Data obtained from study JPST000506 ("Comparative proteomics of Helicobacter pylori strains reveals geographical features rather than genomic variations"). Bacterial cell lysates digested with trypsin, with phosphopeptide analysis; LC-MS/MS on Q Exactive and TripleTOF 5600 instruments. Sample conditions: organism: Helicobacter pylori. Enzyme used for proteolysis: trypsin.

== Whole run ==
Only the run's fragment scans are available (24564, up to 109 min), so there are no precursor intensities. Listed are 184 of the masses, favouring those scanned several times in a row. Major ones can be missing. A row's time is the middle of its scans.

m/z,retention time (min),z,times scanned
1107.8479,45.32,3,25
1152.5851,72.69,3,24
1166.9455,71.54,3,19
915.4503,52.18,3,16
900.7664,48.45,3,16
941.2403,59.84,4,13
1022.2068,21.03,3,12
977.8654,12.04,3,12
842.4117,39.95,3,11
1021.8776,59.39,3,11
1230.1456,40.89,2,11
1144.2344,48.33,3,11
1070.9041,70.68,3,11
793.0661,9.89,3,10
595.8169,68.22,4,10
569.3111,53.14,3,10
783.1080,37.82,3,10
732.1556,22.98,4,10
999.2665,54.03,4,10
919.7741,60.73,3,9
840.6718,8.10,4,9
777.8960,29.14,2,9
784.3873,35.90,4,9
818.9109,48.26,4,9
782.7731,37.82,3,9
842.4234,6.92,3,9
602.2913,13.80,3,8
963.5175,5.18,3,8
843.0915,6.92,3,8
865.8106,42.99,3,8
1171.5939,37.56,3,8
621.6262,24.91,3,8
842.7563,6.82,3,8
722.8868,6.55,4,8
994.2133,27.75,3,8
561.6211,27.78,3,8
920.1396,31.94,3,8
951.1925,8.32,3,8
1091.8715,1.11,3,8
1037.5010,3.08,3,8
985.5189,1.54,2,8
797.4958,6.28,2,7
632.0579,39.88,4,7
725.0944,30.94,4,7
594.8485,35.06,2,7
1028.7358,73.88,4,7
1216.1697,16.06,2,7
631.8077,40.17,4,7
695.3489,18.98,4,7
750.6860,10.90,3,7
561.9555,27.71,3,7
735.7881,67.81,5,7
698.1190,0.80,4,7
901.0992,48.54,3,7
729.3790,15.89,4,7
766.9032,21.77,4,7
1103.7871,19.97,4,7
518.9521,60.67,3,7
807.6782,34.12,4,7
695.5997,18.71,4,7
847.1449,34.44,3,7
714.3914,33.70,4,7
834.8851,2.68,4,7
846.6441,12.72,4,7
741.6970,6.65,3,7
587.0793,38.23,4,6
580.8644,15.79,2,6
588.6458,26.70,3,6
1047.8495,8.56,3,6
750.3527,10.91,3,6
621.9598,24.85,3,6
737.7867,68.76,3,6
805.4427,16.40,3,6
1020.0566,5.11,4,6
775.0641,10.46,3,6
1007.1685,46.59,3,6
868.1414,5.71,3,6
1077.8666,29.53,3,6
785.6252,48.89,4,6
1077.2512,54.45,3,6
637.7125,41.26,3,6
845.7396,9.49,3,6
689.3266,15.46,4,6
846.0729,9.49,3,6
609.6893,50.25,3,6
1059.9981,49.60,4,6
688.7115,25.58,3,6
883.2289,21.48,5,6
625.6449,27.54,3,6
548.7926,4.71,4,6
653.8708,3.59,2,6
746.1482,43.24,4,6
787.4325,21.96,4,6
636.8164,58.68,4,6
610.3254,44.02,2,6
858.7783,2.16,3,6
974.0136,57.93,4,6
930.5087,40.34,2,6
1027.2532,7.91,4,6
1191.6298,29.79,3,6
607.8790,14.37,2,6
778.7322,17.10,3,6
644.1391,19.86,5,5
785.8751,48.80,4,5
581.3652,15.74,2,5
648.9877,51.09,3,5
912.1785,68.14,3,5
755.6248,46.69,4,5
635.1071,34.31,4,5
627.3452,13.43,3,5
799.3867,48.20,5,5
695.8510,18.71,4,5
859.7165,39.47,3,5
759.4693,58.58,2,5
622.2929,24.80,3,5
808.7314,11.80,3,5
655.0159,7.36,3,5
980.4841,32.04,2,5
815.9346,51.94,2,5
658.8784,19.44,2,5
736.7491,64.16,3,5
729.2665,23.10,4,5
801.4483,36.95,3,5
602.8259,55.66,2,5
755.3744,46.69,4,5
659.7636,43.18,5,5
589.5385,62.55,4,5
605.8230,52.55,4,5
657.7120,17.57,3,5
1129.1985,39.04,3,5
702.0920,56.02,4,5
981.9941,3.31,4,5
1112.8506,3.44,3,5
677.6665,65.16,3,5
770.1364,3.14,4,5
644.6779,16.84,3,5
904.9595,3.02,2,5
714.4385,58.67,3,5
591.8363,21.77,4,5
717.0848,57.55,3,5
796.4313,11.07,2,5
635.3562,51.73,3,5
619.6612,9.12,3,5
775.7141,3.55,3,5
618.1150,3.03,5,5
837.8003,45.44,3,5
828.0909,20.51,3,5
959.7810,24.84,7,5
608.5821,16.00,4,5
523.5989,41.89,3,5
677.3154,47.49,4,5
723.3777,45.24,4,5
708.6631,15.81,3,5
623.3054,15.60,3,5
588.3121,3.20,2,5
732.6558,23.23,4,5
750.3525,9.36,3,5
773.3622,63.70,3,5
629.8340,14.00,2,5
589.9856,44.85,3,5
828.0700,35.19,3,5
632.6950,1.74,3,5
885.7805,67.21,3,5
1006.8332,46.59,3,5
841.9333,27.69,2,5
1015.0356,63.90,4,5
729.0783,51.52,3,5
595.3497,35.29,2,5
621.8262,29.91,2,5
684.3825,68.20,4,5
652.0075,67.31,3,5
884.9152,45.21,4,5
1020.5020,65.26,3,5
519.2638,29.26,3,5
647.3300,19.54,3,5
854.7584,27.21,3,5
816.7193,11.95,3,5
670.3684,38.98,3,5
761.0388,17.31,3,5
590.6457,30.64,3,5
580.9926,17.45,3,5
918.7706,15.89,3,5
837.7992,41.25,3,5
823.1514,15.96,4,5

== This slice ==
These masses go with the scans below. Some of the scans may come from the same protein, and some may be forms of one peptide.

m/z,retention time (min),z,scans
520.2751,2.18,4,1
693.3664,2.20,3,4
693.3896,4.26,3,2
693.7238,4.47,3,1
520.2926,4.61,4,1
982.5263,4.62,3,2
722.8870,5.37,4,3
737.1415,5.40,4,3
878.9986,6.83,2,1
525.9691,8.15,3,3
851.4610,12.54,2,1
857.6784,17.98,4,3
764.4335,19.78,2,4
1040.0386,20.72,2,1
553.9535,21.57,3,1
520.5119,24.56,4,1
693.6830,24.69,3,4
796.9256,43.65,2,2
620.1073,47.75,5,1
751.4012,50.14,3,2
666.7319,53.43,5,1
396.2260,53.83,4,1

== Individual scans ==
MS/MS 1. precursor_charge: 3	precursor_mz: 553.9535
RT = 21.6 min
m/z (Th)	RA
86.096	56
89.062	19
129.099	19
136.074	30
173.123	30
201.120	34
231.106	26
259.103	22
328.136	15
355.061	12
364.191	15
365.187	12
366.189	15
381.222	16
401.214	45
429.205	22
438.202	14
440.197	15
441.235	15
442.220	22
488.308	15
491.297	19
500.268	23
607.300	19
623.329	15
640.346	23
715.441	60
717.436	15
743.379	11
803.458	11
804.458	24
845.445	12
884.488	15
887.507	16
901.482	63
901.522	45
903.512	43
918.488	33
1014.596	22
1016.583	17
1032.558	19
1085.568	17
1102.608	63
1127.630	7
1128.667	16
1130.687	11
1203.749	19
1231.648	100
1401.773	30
Leading candidate: (pyro)-QFGLEALDFFKPHK (highly likely)
What each peak is:
  86.096 immonium L/I
  259.103 b2
  364.191 y3-NH3
  381.222 y3
  429.205 b4
  803.458 y6
  918.488 y7
  1085.568 y9-NH3
  1102.608 y9
  1231.648 y10
  1401.773 y12

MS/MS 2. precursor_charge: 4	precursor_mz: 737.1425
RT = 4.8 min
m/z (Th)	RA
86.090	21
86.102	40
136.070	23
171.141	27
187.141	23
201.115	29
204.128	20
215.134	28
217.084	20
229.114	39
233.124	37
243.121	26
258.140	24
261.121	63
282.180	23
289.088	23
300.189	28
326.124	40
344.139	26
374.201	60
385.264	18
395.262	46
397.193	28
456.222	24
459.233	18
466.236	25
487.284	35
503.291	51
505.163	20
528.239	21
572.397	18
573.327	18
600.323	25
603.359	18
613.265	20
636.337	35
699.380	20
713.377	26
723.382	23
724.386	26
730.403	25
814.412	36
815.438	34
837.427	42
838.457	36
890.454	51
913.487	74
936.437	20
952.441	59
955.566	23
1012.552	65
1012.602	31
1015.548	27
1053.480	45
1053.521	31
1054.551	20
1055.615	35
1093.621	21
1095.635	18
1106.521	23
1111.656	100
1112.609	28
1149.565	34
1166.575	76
Leading candidate: VVTLIGK(cam)DEVPYLILETDC(cam)QVGDIAK (less likely) / VVTLIGKDE(cam)VPYLILETDC(cam)QVGDIAK (less likely) / VVTLIGKD(cam)EVPYLILETDC(cam)QVGDIAK (less likely)
Localization is not certain.
What each peak is (top candidate):
  282.180 b3-H2O
  300.189 b3
  395.262 b4-H2O
  503.291 y5
  713.377 y7-NH3
  730.403 y7
  890.454 y8
  1012.552 b9
  1093.621 b10-H2O
  1106.521 y10
  1111.656 b10

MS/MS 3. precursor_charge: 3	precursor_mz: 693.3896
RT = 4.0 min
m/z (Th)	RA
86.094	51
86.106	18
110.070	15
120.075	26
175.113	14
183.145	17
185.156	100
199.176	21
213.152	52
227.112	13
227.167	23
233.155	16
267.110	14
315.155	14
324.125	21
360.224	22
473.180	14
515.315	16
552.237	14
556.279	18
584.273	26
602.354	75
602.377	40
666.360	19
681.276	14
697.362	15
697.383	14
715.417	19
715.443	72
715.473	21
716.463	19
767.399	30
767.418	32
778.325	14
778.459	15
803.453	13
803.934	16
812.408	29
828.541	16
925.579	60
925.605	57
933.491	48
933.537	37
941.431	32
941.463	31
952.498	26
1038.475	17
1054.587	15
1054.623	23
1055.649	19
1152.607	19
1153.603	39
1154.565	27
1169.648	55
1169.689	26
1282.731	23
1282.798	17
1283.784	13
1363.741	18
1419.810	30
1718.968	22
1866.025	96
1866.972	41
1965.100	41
Leading candidate: IVFLGEHLDEPIISNLIR (almost certain)
What each peak is:
  86.094 immonium L/I
  110.070 immonium H
  360.224 b3
  602.354 y5
  715.443 y6
  828.541 y7
  925.579 y8
  933.491 y16^2
  1054.623 y9
  1152.607 y10-NH3
  1153.603 b10
  1169.648 y10
  1282.731 y11
  1363.741 b12
  1419.810 y12
  1718.968 y15
  1866.025 y16
  1965.100 y17

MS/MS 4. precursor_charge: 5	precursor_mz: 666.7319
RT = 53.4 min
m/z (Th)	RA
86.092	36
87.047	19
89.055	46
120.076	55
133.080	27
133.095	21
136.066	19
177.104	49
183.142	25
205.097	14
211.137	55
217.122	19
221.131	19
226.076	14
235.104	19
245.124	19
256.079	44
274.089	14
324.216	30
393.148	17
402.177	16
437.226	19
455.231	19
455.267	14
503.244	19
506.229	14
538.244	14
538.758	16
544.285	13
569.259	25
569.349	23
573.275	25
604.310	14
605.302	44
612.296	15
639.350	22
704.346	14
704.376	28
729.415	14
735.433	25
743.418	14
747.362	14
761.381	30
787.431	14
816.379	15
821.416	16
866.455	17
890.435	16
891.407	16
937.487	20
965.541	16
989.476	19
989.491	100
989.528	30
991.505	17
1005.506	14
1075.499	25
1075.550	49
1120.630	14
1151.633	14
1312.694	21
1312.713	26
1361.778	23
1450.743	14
Leading candidate: unassigned

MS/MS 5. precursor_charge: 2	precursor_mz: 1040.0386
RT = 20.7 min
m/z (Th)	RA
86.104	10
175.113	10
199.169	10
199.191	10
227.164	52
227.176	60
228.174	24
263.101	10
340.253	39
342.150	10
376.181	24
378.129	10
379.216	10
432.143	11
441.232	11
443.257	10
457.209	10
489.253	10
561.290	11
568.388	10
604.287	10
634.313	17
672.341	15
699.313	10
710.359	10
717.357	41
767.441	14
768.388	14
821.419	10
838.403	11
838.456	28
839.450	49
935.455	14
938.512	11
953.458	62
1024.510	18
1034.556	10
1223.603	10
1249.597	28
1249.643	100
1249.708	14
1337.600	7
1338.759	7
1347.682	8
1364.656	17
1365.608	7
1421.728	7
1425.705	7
Leading candidate: ILLIDFDPQAN(deam)ATSSLGFR (more likely than not)
What each peak is:
  227.176 b2
  340.253 b3
  378.129 DFD internal
  379.216 y3
  821.419 y8-NH3
  838.456 y8
  935.455 y9-H2O
  953.458 y9
  1024.510 y10
  1249.597 y12
  1364.656 y13

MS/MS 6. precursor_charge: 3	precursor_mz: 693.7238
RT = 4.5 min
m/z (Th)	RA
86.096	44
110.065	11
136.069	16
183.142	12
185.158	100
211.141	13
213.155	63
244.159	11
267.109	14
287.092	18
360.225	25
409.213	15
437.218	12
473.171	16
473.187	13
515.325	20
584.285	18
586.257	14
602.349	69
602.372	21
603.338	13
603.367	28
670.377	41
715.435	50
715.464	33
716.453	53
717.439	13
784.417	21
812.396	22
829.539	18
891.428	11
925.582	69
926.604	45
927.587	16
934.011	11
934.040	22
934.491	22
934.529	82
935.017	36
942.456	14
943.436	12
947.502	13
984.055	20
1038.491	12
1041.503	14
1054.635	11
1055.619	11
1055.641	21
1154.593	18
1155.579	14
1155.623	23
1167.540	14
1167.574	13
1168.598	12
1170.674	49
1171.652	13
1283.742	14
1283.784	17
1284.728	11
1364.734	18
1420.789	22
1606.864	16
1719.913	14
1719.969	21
Leading candidate: unknown

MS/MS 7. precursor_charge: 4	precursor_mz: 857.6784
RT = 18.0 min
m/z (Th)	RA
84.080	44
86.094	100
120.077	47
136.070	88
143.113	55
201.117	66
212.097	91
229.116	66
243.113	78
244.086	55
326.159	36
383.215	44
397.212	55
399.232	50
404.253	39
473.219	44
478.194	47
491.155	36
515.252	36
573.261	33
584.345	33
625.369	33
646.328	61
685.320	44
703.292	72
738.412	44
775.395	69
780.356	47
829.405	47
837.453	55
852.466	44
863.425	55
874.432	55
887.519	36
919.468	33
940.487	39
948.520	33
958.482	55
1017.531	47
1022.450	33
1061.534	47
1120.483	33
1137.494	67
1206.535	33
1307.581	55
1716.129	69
Leading candidate: IDLPNANVLEVKQDIEDTIGIDC(cam)SGANEVSAK (about even)
What each peak is:
  84.080 immonium K-NH3
  86.094 immonium L/I
  229.116 b2
  404.253 y4
  775.395 y8
  829.405 y31^4
  837.453 b8
  1022.450 y10
  1137.494 y11
  1307.581 y13

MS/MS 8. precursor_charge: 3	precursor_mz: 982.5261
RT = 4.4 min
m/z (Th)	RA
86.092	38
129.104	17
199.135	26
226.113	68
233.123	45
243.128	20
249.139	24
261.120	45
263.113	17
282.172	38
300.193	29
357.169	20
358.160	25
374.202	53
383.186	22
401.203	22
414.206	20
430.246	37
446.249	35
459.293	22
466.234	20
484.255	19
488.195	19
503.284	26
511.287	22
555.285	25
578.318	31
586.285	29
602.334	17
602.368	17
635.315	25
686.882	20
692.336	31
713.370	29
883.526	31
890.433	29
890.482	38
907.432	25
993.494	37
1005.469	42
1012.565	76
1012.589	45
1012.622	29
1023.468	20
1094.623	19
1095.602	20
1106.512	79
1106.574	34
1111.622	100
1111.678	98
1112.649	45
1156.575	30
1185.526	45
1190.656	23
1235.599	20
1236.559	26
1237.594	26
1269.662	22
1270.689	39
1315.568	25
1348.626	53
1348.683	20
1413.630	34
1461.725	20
Leading candidate: VVTLIGK(cam)DEVPYLILETDC(cam)QVGDIAK (less likely) / VVTLIGKD(cam)EVPYLILETDC(cam)QVGDIAK (less likely)
Localization is not certain.
What each peak is (top candidate):
  129.104 y1-H2O
  300.193 b3
  503.284 y5
  713.370 y7-NH3
  883.526 b8
  890.433 y8
  1005.469 y9
  1012.565 b9
  1094.623 b10-NH3
  1106.512 y10
  1111.622 b10
  1190.656 b11-H2O
  1348.626 y12
  1461.725 y13

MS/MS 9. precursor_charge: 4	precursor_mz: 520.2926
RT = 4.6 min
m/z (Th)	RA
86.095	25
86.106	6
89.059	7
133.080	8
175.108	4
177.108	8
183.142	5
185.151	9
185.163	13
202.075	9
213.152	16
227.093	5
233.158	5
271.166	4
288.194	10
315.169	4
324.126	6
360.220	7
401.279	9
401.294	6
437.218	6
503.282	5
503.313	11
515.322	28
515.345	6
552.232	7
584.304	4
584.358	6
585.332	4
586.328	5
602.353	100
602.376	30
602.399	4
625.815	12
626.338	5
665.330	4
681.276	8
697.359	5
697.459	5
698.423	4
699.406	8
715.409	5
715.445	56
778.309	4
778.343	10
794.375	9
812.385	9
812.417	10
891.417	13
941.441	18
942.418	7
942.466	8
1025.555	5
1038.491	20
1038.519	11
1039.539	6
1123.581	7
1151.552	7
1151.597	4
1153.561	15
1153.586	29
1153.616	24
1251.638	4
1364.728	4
The same neutral mass as scan 3, at another charge. The peaks in common include scan 3's b10, y5 and y6.
Leading candidate: IVFLGEHLDEPIISNLIR (highly likely)
What each peak is:
  86.095 immonium L/I
  185.163 a2
  401.294 y3
  515.322 y4
  584.358 y5-H2O
  585.332 y10^2
  602.353 y5
  625.815 b11^2
  698.423 y6-NH3
  715.445 y6
  1153.586 b10

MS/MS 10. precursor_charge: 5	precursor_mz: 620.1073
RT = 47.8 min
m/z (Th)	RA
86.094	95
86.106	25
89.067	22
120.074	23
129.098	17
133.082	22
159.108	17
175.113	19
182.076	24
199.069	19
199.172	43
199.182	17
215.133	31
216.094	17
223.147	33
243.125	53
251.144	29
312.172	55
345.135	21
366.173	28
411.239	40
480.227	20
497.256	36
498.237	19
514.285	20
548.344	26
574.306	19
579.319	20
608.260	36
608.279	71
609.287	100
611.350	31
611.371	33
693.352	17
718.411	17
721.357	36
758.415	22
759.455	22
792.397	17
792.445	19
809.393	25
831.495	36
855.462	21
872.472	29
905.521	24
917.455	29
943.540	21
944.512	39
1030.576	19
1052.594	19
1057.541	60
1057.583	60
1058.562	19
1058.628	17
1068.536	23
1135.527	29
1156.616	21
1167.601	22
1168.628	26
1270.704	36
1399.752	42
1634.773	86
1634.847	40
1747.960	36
Leading candidate: HIDNQISQESVDSMIEIVN(deam)ANFSLVHR (about even) / HIDNQISQESVDSMIEIVNAN(deam)FSLVHR (less likely)
Localization is not certain.
What each peak is (top candidate):
  86.094 immonium L/I
  312.172 y2
  366.173 b3
  411.239 y3
  480.227 b4
  608.279 b5
  611.371 y5
  721.357 b6
  855.462 y7-NH3
  872.472 y7
  1270.704 y11
  1399.752 y12

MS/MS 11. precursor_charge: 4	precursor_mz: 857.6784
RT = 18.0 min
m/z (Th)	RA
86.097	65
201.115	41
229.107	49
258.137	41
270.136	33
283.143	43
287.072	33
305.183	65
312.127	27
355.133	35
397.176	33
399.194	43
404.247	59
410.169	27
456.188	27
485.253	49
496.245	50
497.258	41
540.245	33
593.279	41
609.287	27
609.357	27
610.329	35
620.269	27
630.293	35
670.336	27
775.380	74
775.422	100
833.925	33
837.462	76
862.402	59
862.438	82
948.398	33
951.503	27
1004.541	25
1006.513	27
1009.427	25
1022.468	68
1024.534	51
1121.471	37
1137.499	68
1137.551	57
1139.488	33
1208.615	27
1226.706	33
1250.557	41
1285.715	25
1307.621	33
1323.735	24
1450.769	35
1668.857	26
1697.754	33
Leading candidate: IDLPNANVLEVKQDIEDTIGIDC(cam)SGANEVSAK (highly likely)
What each peak is:
  86.097 immonium L/I
  283.143 PNA internal
  305.183 y3
  404.247 y4
  775.380 y8
  775.422 b14^2
  837.462 b8
  862.438 y9
  1004.541 b18^2
  1022.468 y10
  1137.499 y11
  1250.557 y12
  1307.621 y13

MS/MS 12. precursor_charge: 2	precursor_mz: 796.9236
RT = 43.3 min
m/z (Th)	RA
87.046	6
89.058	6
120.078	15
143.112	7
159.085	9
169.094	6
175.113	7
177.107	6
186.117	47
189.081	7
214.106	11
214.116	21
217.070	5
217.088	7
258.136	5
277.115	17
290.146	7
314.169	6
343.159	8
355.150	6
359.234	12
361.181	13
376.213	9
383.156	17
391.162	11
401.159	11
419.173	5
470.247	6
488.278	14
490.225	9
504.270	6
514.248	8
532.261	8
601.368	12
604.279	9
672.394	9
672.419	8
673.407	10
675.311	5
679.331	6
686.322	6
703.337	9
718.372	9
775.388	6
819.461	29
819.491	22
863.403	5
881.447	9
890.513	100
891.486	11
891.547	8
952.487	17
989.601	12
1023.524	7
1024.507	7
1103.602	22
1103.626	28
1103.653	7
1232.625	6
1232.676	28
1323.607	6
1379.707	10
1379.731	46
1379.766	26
Leading candidate: NVFENVAFALEIAR (almost certain)
What each peak is:
  120.078 immonium F
  214.116 b2
  277.115 FE internal
  290.146 AFA internal
  314.169 ALE internal
  343.159 ENV internal
  359.234 y3
  361.181 b3
  488.278 y4
  490.225 b4
  601.368 y5
  604.279 b5
  672.394 y6
  686.322 b6-NH3
  703.337 b6
  819.461 y7
  890.513 y8
  1103.626 y10
  1232.676 y11
  1379.731 y12

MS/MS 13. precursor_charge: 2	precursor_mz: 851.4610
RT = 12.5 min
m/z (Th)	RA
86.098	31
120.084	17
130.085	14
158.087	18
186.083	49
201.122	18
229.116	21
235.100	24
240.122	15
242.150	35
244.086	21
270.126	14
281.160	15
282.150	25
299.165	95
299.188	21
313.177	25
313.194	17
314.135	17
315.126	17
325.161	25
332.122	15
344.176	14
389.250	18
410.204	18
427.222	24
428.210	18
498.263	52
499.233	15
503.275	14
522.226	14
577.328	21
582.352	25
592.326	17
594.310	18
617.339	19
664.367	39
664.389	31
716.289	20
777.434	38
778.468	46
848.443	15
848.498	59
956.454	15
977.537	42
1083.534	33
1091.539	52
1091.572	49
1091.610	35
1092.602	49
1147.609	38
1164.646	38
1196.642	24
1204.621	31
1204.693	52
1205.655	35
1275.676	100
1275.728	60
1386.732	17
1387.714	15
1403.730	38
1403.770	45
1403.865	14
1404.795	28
Leading candidate: NAIQAINEAISSTLTR (almost certain)
What each peak is:
  86.098 immonium L/I
  281.160 b3-H2O
  282.150 b3-NH3
  315.126 NEA internal
  389.250 y3
  410.204 b4-NH3
  427.222 b4
  428.210 AINE internal
  498.263 b5
  577.328 y5
  594.310 y11-NH3^2
  664.367 y6
  777.434 y7
  848.498 y8
  977.537 y9
  1091.572 y10
  1275.676 y12
  1386.732 y13-NH3
  1403.730 y13

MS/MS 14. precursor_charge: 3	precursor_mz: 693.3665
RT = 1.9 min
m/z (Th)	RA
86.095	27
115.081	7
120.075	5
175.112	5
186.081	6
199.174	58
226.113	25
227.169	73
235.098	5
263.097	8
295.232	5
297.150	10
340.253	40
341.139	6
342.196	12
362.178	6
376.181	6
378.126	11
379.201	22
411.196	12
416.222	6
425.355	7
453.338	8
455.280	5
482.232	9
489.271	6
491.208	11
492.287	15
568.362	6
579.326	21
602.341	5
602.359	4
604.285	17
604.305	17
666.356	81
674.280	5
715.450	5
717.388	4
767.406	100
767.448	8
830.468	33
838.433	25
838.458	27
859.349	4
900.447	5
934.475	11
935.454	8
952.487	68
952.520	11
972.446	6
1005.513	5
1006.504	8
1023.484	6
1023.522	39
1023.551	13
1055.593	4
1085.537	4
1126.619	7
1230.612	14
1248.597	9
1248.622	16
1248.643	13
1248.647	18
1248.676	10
Leading candidate: ILLIDFDPQANATSSLGFR (almost certain)
What each peak is:
  86.095 immonium L/I
  340.253 b3
  362.178 y3-NH3
  411.196 PQAN internal
  453.338 b4
  489.271 LIDF internal
  492.287 y4
  568.362 b5
  579.326 y5
  666.356 y6
  715.450 b6
  767.406 y7
  830.468 b7
  838.433 y8
  934.475 y9-H2O
  935.454 y9-NH3
  952.487 y9
  1005.513 y10-H2O
  1006.504 y10-NH3
  1023.522 y10
  1055.593 b9
  1126.619 b10
  1230.612 y12-H2O
  1248.643 y12

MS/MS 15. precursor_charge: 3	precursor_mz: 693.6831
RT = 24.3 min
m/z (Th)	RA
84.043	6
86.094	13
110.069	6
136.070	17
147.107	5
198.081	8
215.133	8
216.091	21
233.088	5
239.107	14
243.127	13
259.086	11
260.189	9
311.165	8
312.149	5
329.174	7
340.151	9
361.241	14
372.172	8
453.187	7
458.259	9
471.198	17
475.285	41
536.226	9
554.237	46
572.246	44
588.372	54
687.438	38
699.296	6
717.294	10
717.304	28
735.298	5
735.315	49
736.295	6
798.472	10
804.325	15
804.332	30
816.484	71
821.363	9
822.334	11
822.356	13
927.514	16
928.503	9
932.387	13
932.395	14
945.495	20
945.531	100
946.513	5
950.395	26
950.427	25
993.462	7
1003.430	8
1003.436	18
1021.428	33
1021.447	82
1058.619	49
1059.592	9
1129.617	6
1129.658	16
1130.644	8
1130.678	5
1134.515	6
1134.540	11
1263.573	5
Leading candidate: HTTMTYSQALEEVLNTLK (almost certain)
What each peak is:
  84.043 immonium E-H2O
  86.094 immonium L/I
  110.069 immonium H
  361.241 y3
  453.187 b4-H2O
  458.259 y4-NH3
  471.198 b4
  475.285 y4
  554.237 b5-H2O
  572.246 b5
  588.372 y5
  687.438 y6
  717.304 b6-H2O
  735.315 b6
  798.472 y7-H2O
  804.332 b7-H2O
  816.484 y7
  822.356 b7
  927.514 y8-H2O
  928.503 y8-NH3
  932.395 b8-H2O
  945.531 y8
  950.395 b8
  1003.430 b9-H2O
  1021.447 b9
  1058.619 y9
  1129.658 y10
  1134.515 b10
  1263.573 b11

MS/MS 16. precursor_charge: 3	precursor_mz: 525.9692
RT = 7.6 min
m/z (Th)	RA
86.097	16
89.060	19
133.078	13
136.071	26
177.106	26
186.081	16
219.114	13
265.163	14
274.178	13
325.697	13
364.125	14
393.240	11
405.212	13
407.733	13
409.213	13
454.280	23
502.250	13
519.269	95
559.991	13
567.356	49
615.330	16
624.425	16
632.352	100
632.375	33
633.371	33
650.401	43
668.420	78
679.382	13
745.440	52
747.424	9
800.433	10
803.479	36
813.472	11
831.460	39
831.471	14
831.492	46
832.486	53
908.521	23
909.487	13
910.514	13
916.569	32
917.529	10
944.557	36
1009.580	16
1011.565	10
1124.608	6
Leading candidate: SRPLLTYILNMVR (almost certain)
What each peak is:
  86.097 immonium L/I
  325.697 b6-H2O^2
  407.733 b7-NH3^2
  454.280 b4
  502.250 y4-NH3
  519.269 y4
  567.356 b5
  615.330 y5-NH3
  632.352 y5
  650.401 b6-H2O
  668.420 b6
  745.440 y6
  803.479 a7
  813.472 b7-H2O
  831.471 b7
  944.557 b8

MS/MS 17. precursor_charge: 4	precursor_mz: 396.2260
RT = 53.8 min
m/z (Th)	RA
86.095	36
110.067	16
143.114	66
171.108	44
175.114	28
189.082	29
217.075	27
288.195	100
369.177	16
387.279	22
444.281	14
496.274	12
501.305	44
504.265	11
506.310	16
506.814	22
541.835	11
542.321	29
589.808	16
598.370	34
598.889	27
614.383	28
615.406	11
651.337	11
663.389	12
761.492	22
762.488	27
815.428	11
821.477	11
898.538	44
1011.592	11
Leading candidate: GLSELALHFLGGVLR (highly likely)
What each peak is:
  86.095 immonium L/I
  369.177 b4-H2O
  387.279 y3
  501.305 y5
  506.310 y9^2
  541.835 y10^2
  598.370 y11^2
  898.538 y8
  1011.592 y9

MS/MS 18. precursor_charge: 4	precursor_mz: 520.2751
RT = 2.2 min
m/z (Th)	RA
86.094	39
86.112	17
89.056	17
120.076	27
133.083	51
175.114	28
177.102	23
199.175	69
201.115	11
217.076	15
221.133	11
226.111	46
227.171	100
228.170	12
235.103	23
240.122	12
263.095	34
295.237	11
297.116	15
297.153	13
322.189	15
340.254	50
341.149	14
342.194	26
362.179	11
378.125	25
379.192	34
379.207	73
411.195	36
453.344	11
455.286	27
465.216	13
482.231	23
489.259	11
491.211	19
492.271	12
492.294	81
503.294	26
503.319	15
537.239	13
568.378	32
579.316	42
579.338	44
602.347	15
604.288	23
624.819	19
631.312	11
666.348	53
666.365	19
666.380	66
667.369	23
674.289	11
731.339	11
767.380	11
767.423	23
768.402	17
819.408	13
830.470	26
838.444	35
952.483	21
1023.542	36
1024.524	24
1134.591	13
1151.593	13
The same neutral mass as scan 14, in a different charge state and at about the same time. The peaks in common include scan 14's b3, b4, b7, y4, y5, y6, y8 and y9.
Leading candidate: ILLIDFDPQANATSSLGFR (almost certain)
What each peak is:
  86.094 immonium L/I
  227.171 b2
  322.189 y2
  340.254 b3
  341.149 DPQ internal
  362.179 y3-NH3
  379.207 y3
  453.344 b4
  455.286 LLID internal
  491.211 IDFD internal
  492.294 y4
  568.378 b5
  579.316 y5
  624.819 y12^2
  666.365 y6
  830.470 b7
  838.444 y8
  952.483 y9
  1151.593 y11

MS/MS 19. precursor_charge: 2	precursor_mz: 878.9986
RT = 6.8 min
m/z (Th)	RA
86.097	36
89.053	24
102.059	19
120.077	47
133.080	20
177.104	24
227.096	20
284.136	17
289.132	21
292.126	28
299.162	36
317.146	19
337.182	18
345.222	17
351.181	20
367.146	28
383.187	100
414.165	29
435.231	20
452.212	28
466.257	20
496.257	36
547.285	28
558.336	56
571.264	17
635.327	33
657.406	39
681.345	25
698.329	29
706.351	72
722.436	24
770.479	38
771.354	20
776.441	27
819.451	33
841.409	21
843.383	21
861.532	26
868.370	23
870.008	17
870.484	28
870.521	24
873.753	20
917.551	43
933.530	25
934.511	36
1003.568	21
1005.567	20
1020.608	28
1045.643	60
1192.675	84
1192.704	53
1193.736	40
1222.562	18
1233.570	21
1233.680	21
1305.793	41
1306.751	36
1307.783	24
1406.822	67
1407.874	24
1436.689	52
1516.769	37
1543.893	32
Leading candidate: VNHTIFQFLVNVGIR (almost certain)
What each peak is:
  86.097 immonium L/I
  345.222 y3
  351.181 b3
  558.336 y5
  657.406 y6
  770.479 y7
  870.008 p-H2O^2
  870.484 p-NH3^2
  917.551 y8
  1192.675 y10
  1305.793 y11
  1406.822 y12
  1543.893 y13

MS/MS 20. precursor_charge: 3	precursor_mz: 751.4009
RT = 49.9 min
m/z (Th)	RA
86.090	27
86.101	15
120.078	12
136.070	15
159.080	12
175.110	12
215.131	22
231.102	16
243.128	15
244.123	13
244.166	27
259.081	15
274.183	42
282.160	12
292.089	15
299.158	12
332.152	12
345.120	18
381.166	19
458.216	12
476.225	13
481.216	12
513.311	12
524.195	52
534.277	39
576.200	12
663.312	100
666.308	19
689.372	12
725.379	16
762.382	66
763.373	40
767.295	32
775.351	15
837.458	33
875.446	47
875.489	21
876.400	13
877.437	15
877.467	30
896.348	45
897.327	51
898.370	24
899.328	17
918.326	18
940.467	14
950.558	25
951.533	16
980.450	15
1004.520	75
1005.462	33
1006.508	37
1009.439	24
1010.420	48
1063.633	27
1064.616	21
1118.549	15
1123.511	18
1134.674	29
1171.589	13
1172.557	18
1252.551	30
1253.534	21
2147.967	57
Leading candidate: M(ox)GSALASLEEIALILNQTHPK (highly likely)
What each peak is:
  244.166 y2
  345.120 b4-H2O
  458.216 b5-H2O
  476.225 b5
  837.458 y7
  950.558 y8
  1005.462 b10
  1063.633 y9
  1118.549 b11
  1134.674 y10
  1171.589 b12-H2O

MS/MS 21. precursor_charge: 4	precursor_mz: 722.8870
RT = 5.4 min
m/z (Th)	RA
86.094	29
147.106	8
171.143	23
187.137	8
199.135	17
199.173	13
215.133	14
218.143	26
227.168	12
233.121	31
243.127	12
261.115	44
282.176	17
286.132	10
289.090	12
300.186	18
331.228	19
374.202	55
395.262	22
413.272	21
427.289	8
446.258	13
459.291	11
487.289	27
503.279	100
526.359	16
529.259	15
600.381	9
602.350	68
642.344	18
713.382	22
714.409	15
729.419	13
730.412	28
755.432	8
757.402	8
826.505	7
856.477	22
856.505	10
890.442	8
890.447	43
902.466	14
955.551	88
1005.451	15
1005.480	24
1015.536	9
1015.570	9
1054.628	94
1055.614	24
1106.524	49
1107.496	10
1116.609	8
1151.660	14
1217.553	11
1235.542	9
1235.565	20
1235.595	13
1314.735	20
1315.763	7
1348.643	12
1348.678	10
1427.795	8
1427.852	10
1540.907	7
Leading candidate: VVTLIGKDEVPYLILETDC(cam)QVGDIAK (almost certain)
What each peak is:
  86.094 immonium L/I
  282.176 b3-H2O
  300.186 b3
  331.228 y3
  395.262 b4-H2O
  413.272 b4
  427.289 VTLI internal
  446.258 y4
  487.289 PYLI internal
  503.279 y5
  526.359 b5
  602.350 y6
  713.382 y7-NH3
  714.409 b13^2
  729.419 PYLILE internal
  730.412 y7
  826.505 b8
  890.442 y8
  955.551 b9
  1005.480 y9
  1054.628 b10
  1106.524 y10
  1151.660 b11
  1217.553 y11-H2O
  1235.565 y11
  1314.735 b12
  1348.643 y12
  1427.795 b13
  1540.907 b14

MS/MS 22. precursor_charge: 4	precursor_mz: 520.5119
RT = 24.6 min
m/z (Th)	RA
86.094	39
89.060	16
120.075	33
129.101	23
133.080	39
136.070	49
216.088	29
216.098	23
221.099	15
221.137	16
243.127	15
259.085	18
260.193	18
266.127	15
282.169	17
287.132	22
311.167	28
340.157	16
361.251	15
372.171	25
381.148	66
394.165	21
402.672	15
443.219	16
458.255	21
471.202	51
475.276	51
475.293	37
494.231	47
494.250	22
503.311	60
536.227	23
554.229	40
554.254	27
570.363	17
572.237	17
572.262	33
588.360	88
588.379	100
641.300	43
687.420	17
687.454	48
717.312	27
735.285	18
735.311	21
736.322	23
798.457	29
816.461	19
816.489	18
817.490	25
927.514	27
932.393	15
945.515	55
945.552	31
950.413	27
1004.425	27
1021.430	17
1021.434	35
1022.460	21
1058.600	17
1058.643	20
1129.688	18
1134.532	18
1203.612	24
The same neutral mass as scan 15, in a different charge state and at about the same time. Recurring here: scan 15's b9, b10, y3, y4, y5, y7, y8 and y9.
Leading candidate: HTTMTYSQALEEVLNTLK (almost certain)
What each peak is:
  86.094 immonium L/I
  129.101 y1-H2O
  221.099 b2-H2O
  260.193 y2
  340.157 b3
  361.251 y3
  402.672 b7-H2O^2
  458.255 y4-NH3
  471.202 b4
  475.293 y4
  554.229 b5-H2O
  570.363 y5-H2O
  588.379 y5
  717.312 b6-H2O
  735.311 b6
  798.457 y7-H2O
  816.489 y7
  927.514 y8-H2O
  932.393 b8-H2O
  945.515 y8
  950.413 b8
  1004.425 b9-NH3
  1021.434 b9
  1058.600 y9
  1134.532 b10

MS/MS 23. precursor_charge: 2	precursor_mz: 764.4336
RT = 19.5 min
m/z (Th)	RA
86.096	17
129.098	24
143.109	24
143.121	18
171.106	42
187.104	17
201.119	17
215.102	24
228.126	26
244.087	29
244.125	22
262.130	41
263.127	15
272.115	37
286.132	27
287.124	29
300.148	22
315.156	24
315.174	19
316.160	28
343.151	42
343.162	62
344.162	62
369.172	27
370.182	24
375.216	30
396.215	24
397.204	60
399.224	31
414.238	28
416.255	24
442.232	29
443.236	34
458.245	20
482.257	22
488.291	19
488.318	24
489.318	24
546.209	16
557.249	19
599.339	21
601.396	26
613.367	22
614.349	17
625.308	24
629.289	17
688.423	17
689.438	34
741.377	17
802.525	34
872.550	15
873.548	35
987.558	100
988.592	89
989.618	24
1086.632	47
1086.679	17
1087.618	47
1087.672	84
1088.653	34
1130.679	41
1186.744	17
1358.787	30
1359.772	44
Leading candidate: VAGDVVDALSIIIDK (highly likely)
What each peak is:
  86.096 immonium L/I
  143.121 a2
  244.125 y2-H2O
  343.162 b4
  414.238 a5
  442.232 b5
  601.396 y5
  688.423 y6
  872.550 y8
  987.558 y9
  1086.632 y10

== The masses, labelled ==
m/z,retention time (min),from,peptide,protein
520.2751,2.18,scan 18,ILLIDFDPQANATSSLGFR,ParA family protein (A0A1Q2PBS4)
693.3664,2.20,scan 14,ILLIDFDPQANATSSLGFR,ParA family protein (A0A1Q2PBS4)
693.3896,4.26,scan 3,IVFLGEHLDEPIISNLIR,a variant or close relative of metN
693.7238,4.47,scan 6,unknown,-
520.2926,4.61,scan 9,IVFLGEHLDEPIISNLIR,a variant or close relative of metN
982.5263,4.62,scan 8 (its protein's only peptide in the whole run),VVTLIGK(cam)DEVPYLILETDC(cam)QVGDIAK (only a guess),"Uncharacterized protein (A0AAE7TRD6), if the peptide is right (rests on one peptide)"
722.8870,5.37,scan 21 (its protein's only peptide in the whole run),VVTLIGKDEVPYLILETDC(cam)QVGDIAK,Uncharacterized protein (A0AAE7TRD6) (rests on one peptide)
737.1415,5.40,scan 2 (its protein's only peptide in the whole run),VVTLIGK(cam)DEVPYLILETDC(cam)QVGDIAK (only a guess),"Uncharacterized protein (A0AAE7TRD6), if the peptide is right (rests on one peptide)"
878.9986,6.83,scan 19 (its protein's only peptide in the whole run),VNHTIFQFLVNVGIR,Outer membrane protein (A0AB36KDL6) (rests on one peptide)
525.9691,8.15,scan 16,SRPLLTYILNMVR,M3 family oligoendopeptidase (A0ABD7CBI4)
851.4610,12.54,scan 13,NAIQAINEAISSTLTR,a variant or close relative of secF
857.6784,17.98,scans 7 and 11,IDLPNANVLEVKQDIEDTIGIDC(cam)SGANEVSAK,a variant or close relative of lepA
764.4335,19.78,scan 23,VAGDVVDALSIIIDK,lepA
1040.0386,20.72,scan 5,ILLIDFDPQAN(deam)ATSSLGFR (uncertain),"ParA family protein (A0A1Q2PBS4), if the peptide is right"
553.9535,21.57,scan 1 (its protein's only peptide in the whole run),(pyro)-QFGLEALDFFKPHK,Glutamate racemase (Q75XF0) (rests on one peptide)
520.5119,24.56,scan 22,HTTMTYSQALEEVLNTLK,M3 family oligoendopeptidase (A0ABD7CBI4)
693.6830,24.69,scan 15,HTTMTYSQALEEVLNTLK,M3 family oligoendopeptidase (A0ABD7CBI4)
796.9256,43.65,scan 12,NVFENVAFALEIAR,metN
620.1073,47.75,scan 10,HIDNQISQESVDSMIEIVN(deam)ANFSLVHR (uncertain),"M3 family oligoendopeptidase (A0ABD7CBI4), if the peptide is right"
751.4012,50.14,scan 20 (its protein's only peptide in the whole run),M(ox)GSALASLEEIALILNQTHPK,rfaE1 (rests on one peptide)
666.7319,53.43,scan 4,unknown,-
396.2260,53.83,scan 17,GLSELALHFLGGVLR,a variant or close relative of glnA

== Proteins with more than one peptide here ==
- Scans 3, 9 and 12: 2 peptides of Methionine import ATP-binding protein MetN (metN, O26096) or of its close relatives.
- Scans 11 and 23: 2 peptides of Elongation factor 4 (lepA, O25122) or of its close relatives. Scan 7 may belong here too.
- Scans 15, 16 and 22: 2 peptides of M3 family oligoendopeptidase (HGK51_02270, A0ABD7CBI4). These scans cover residues 207-219 and 291-308 of its 578 residues. Scan 10 may belong here too.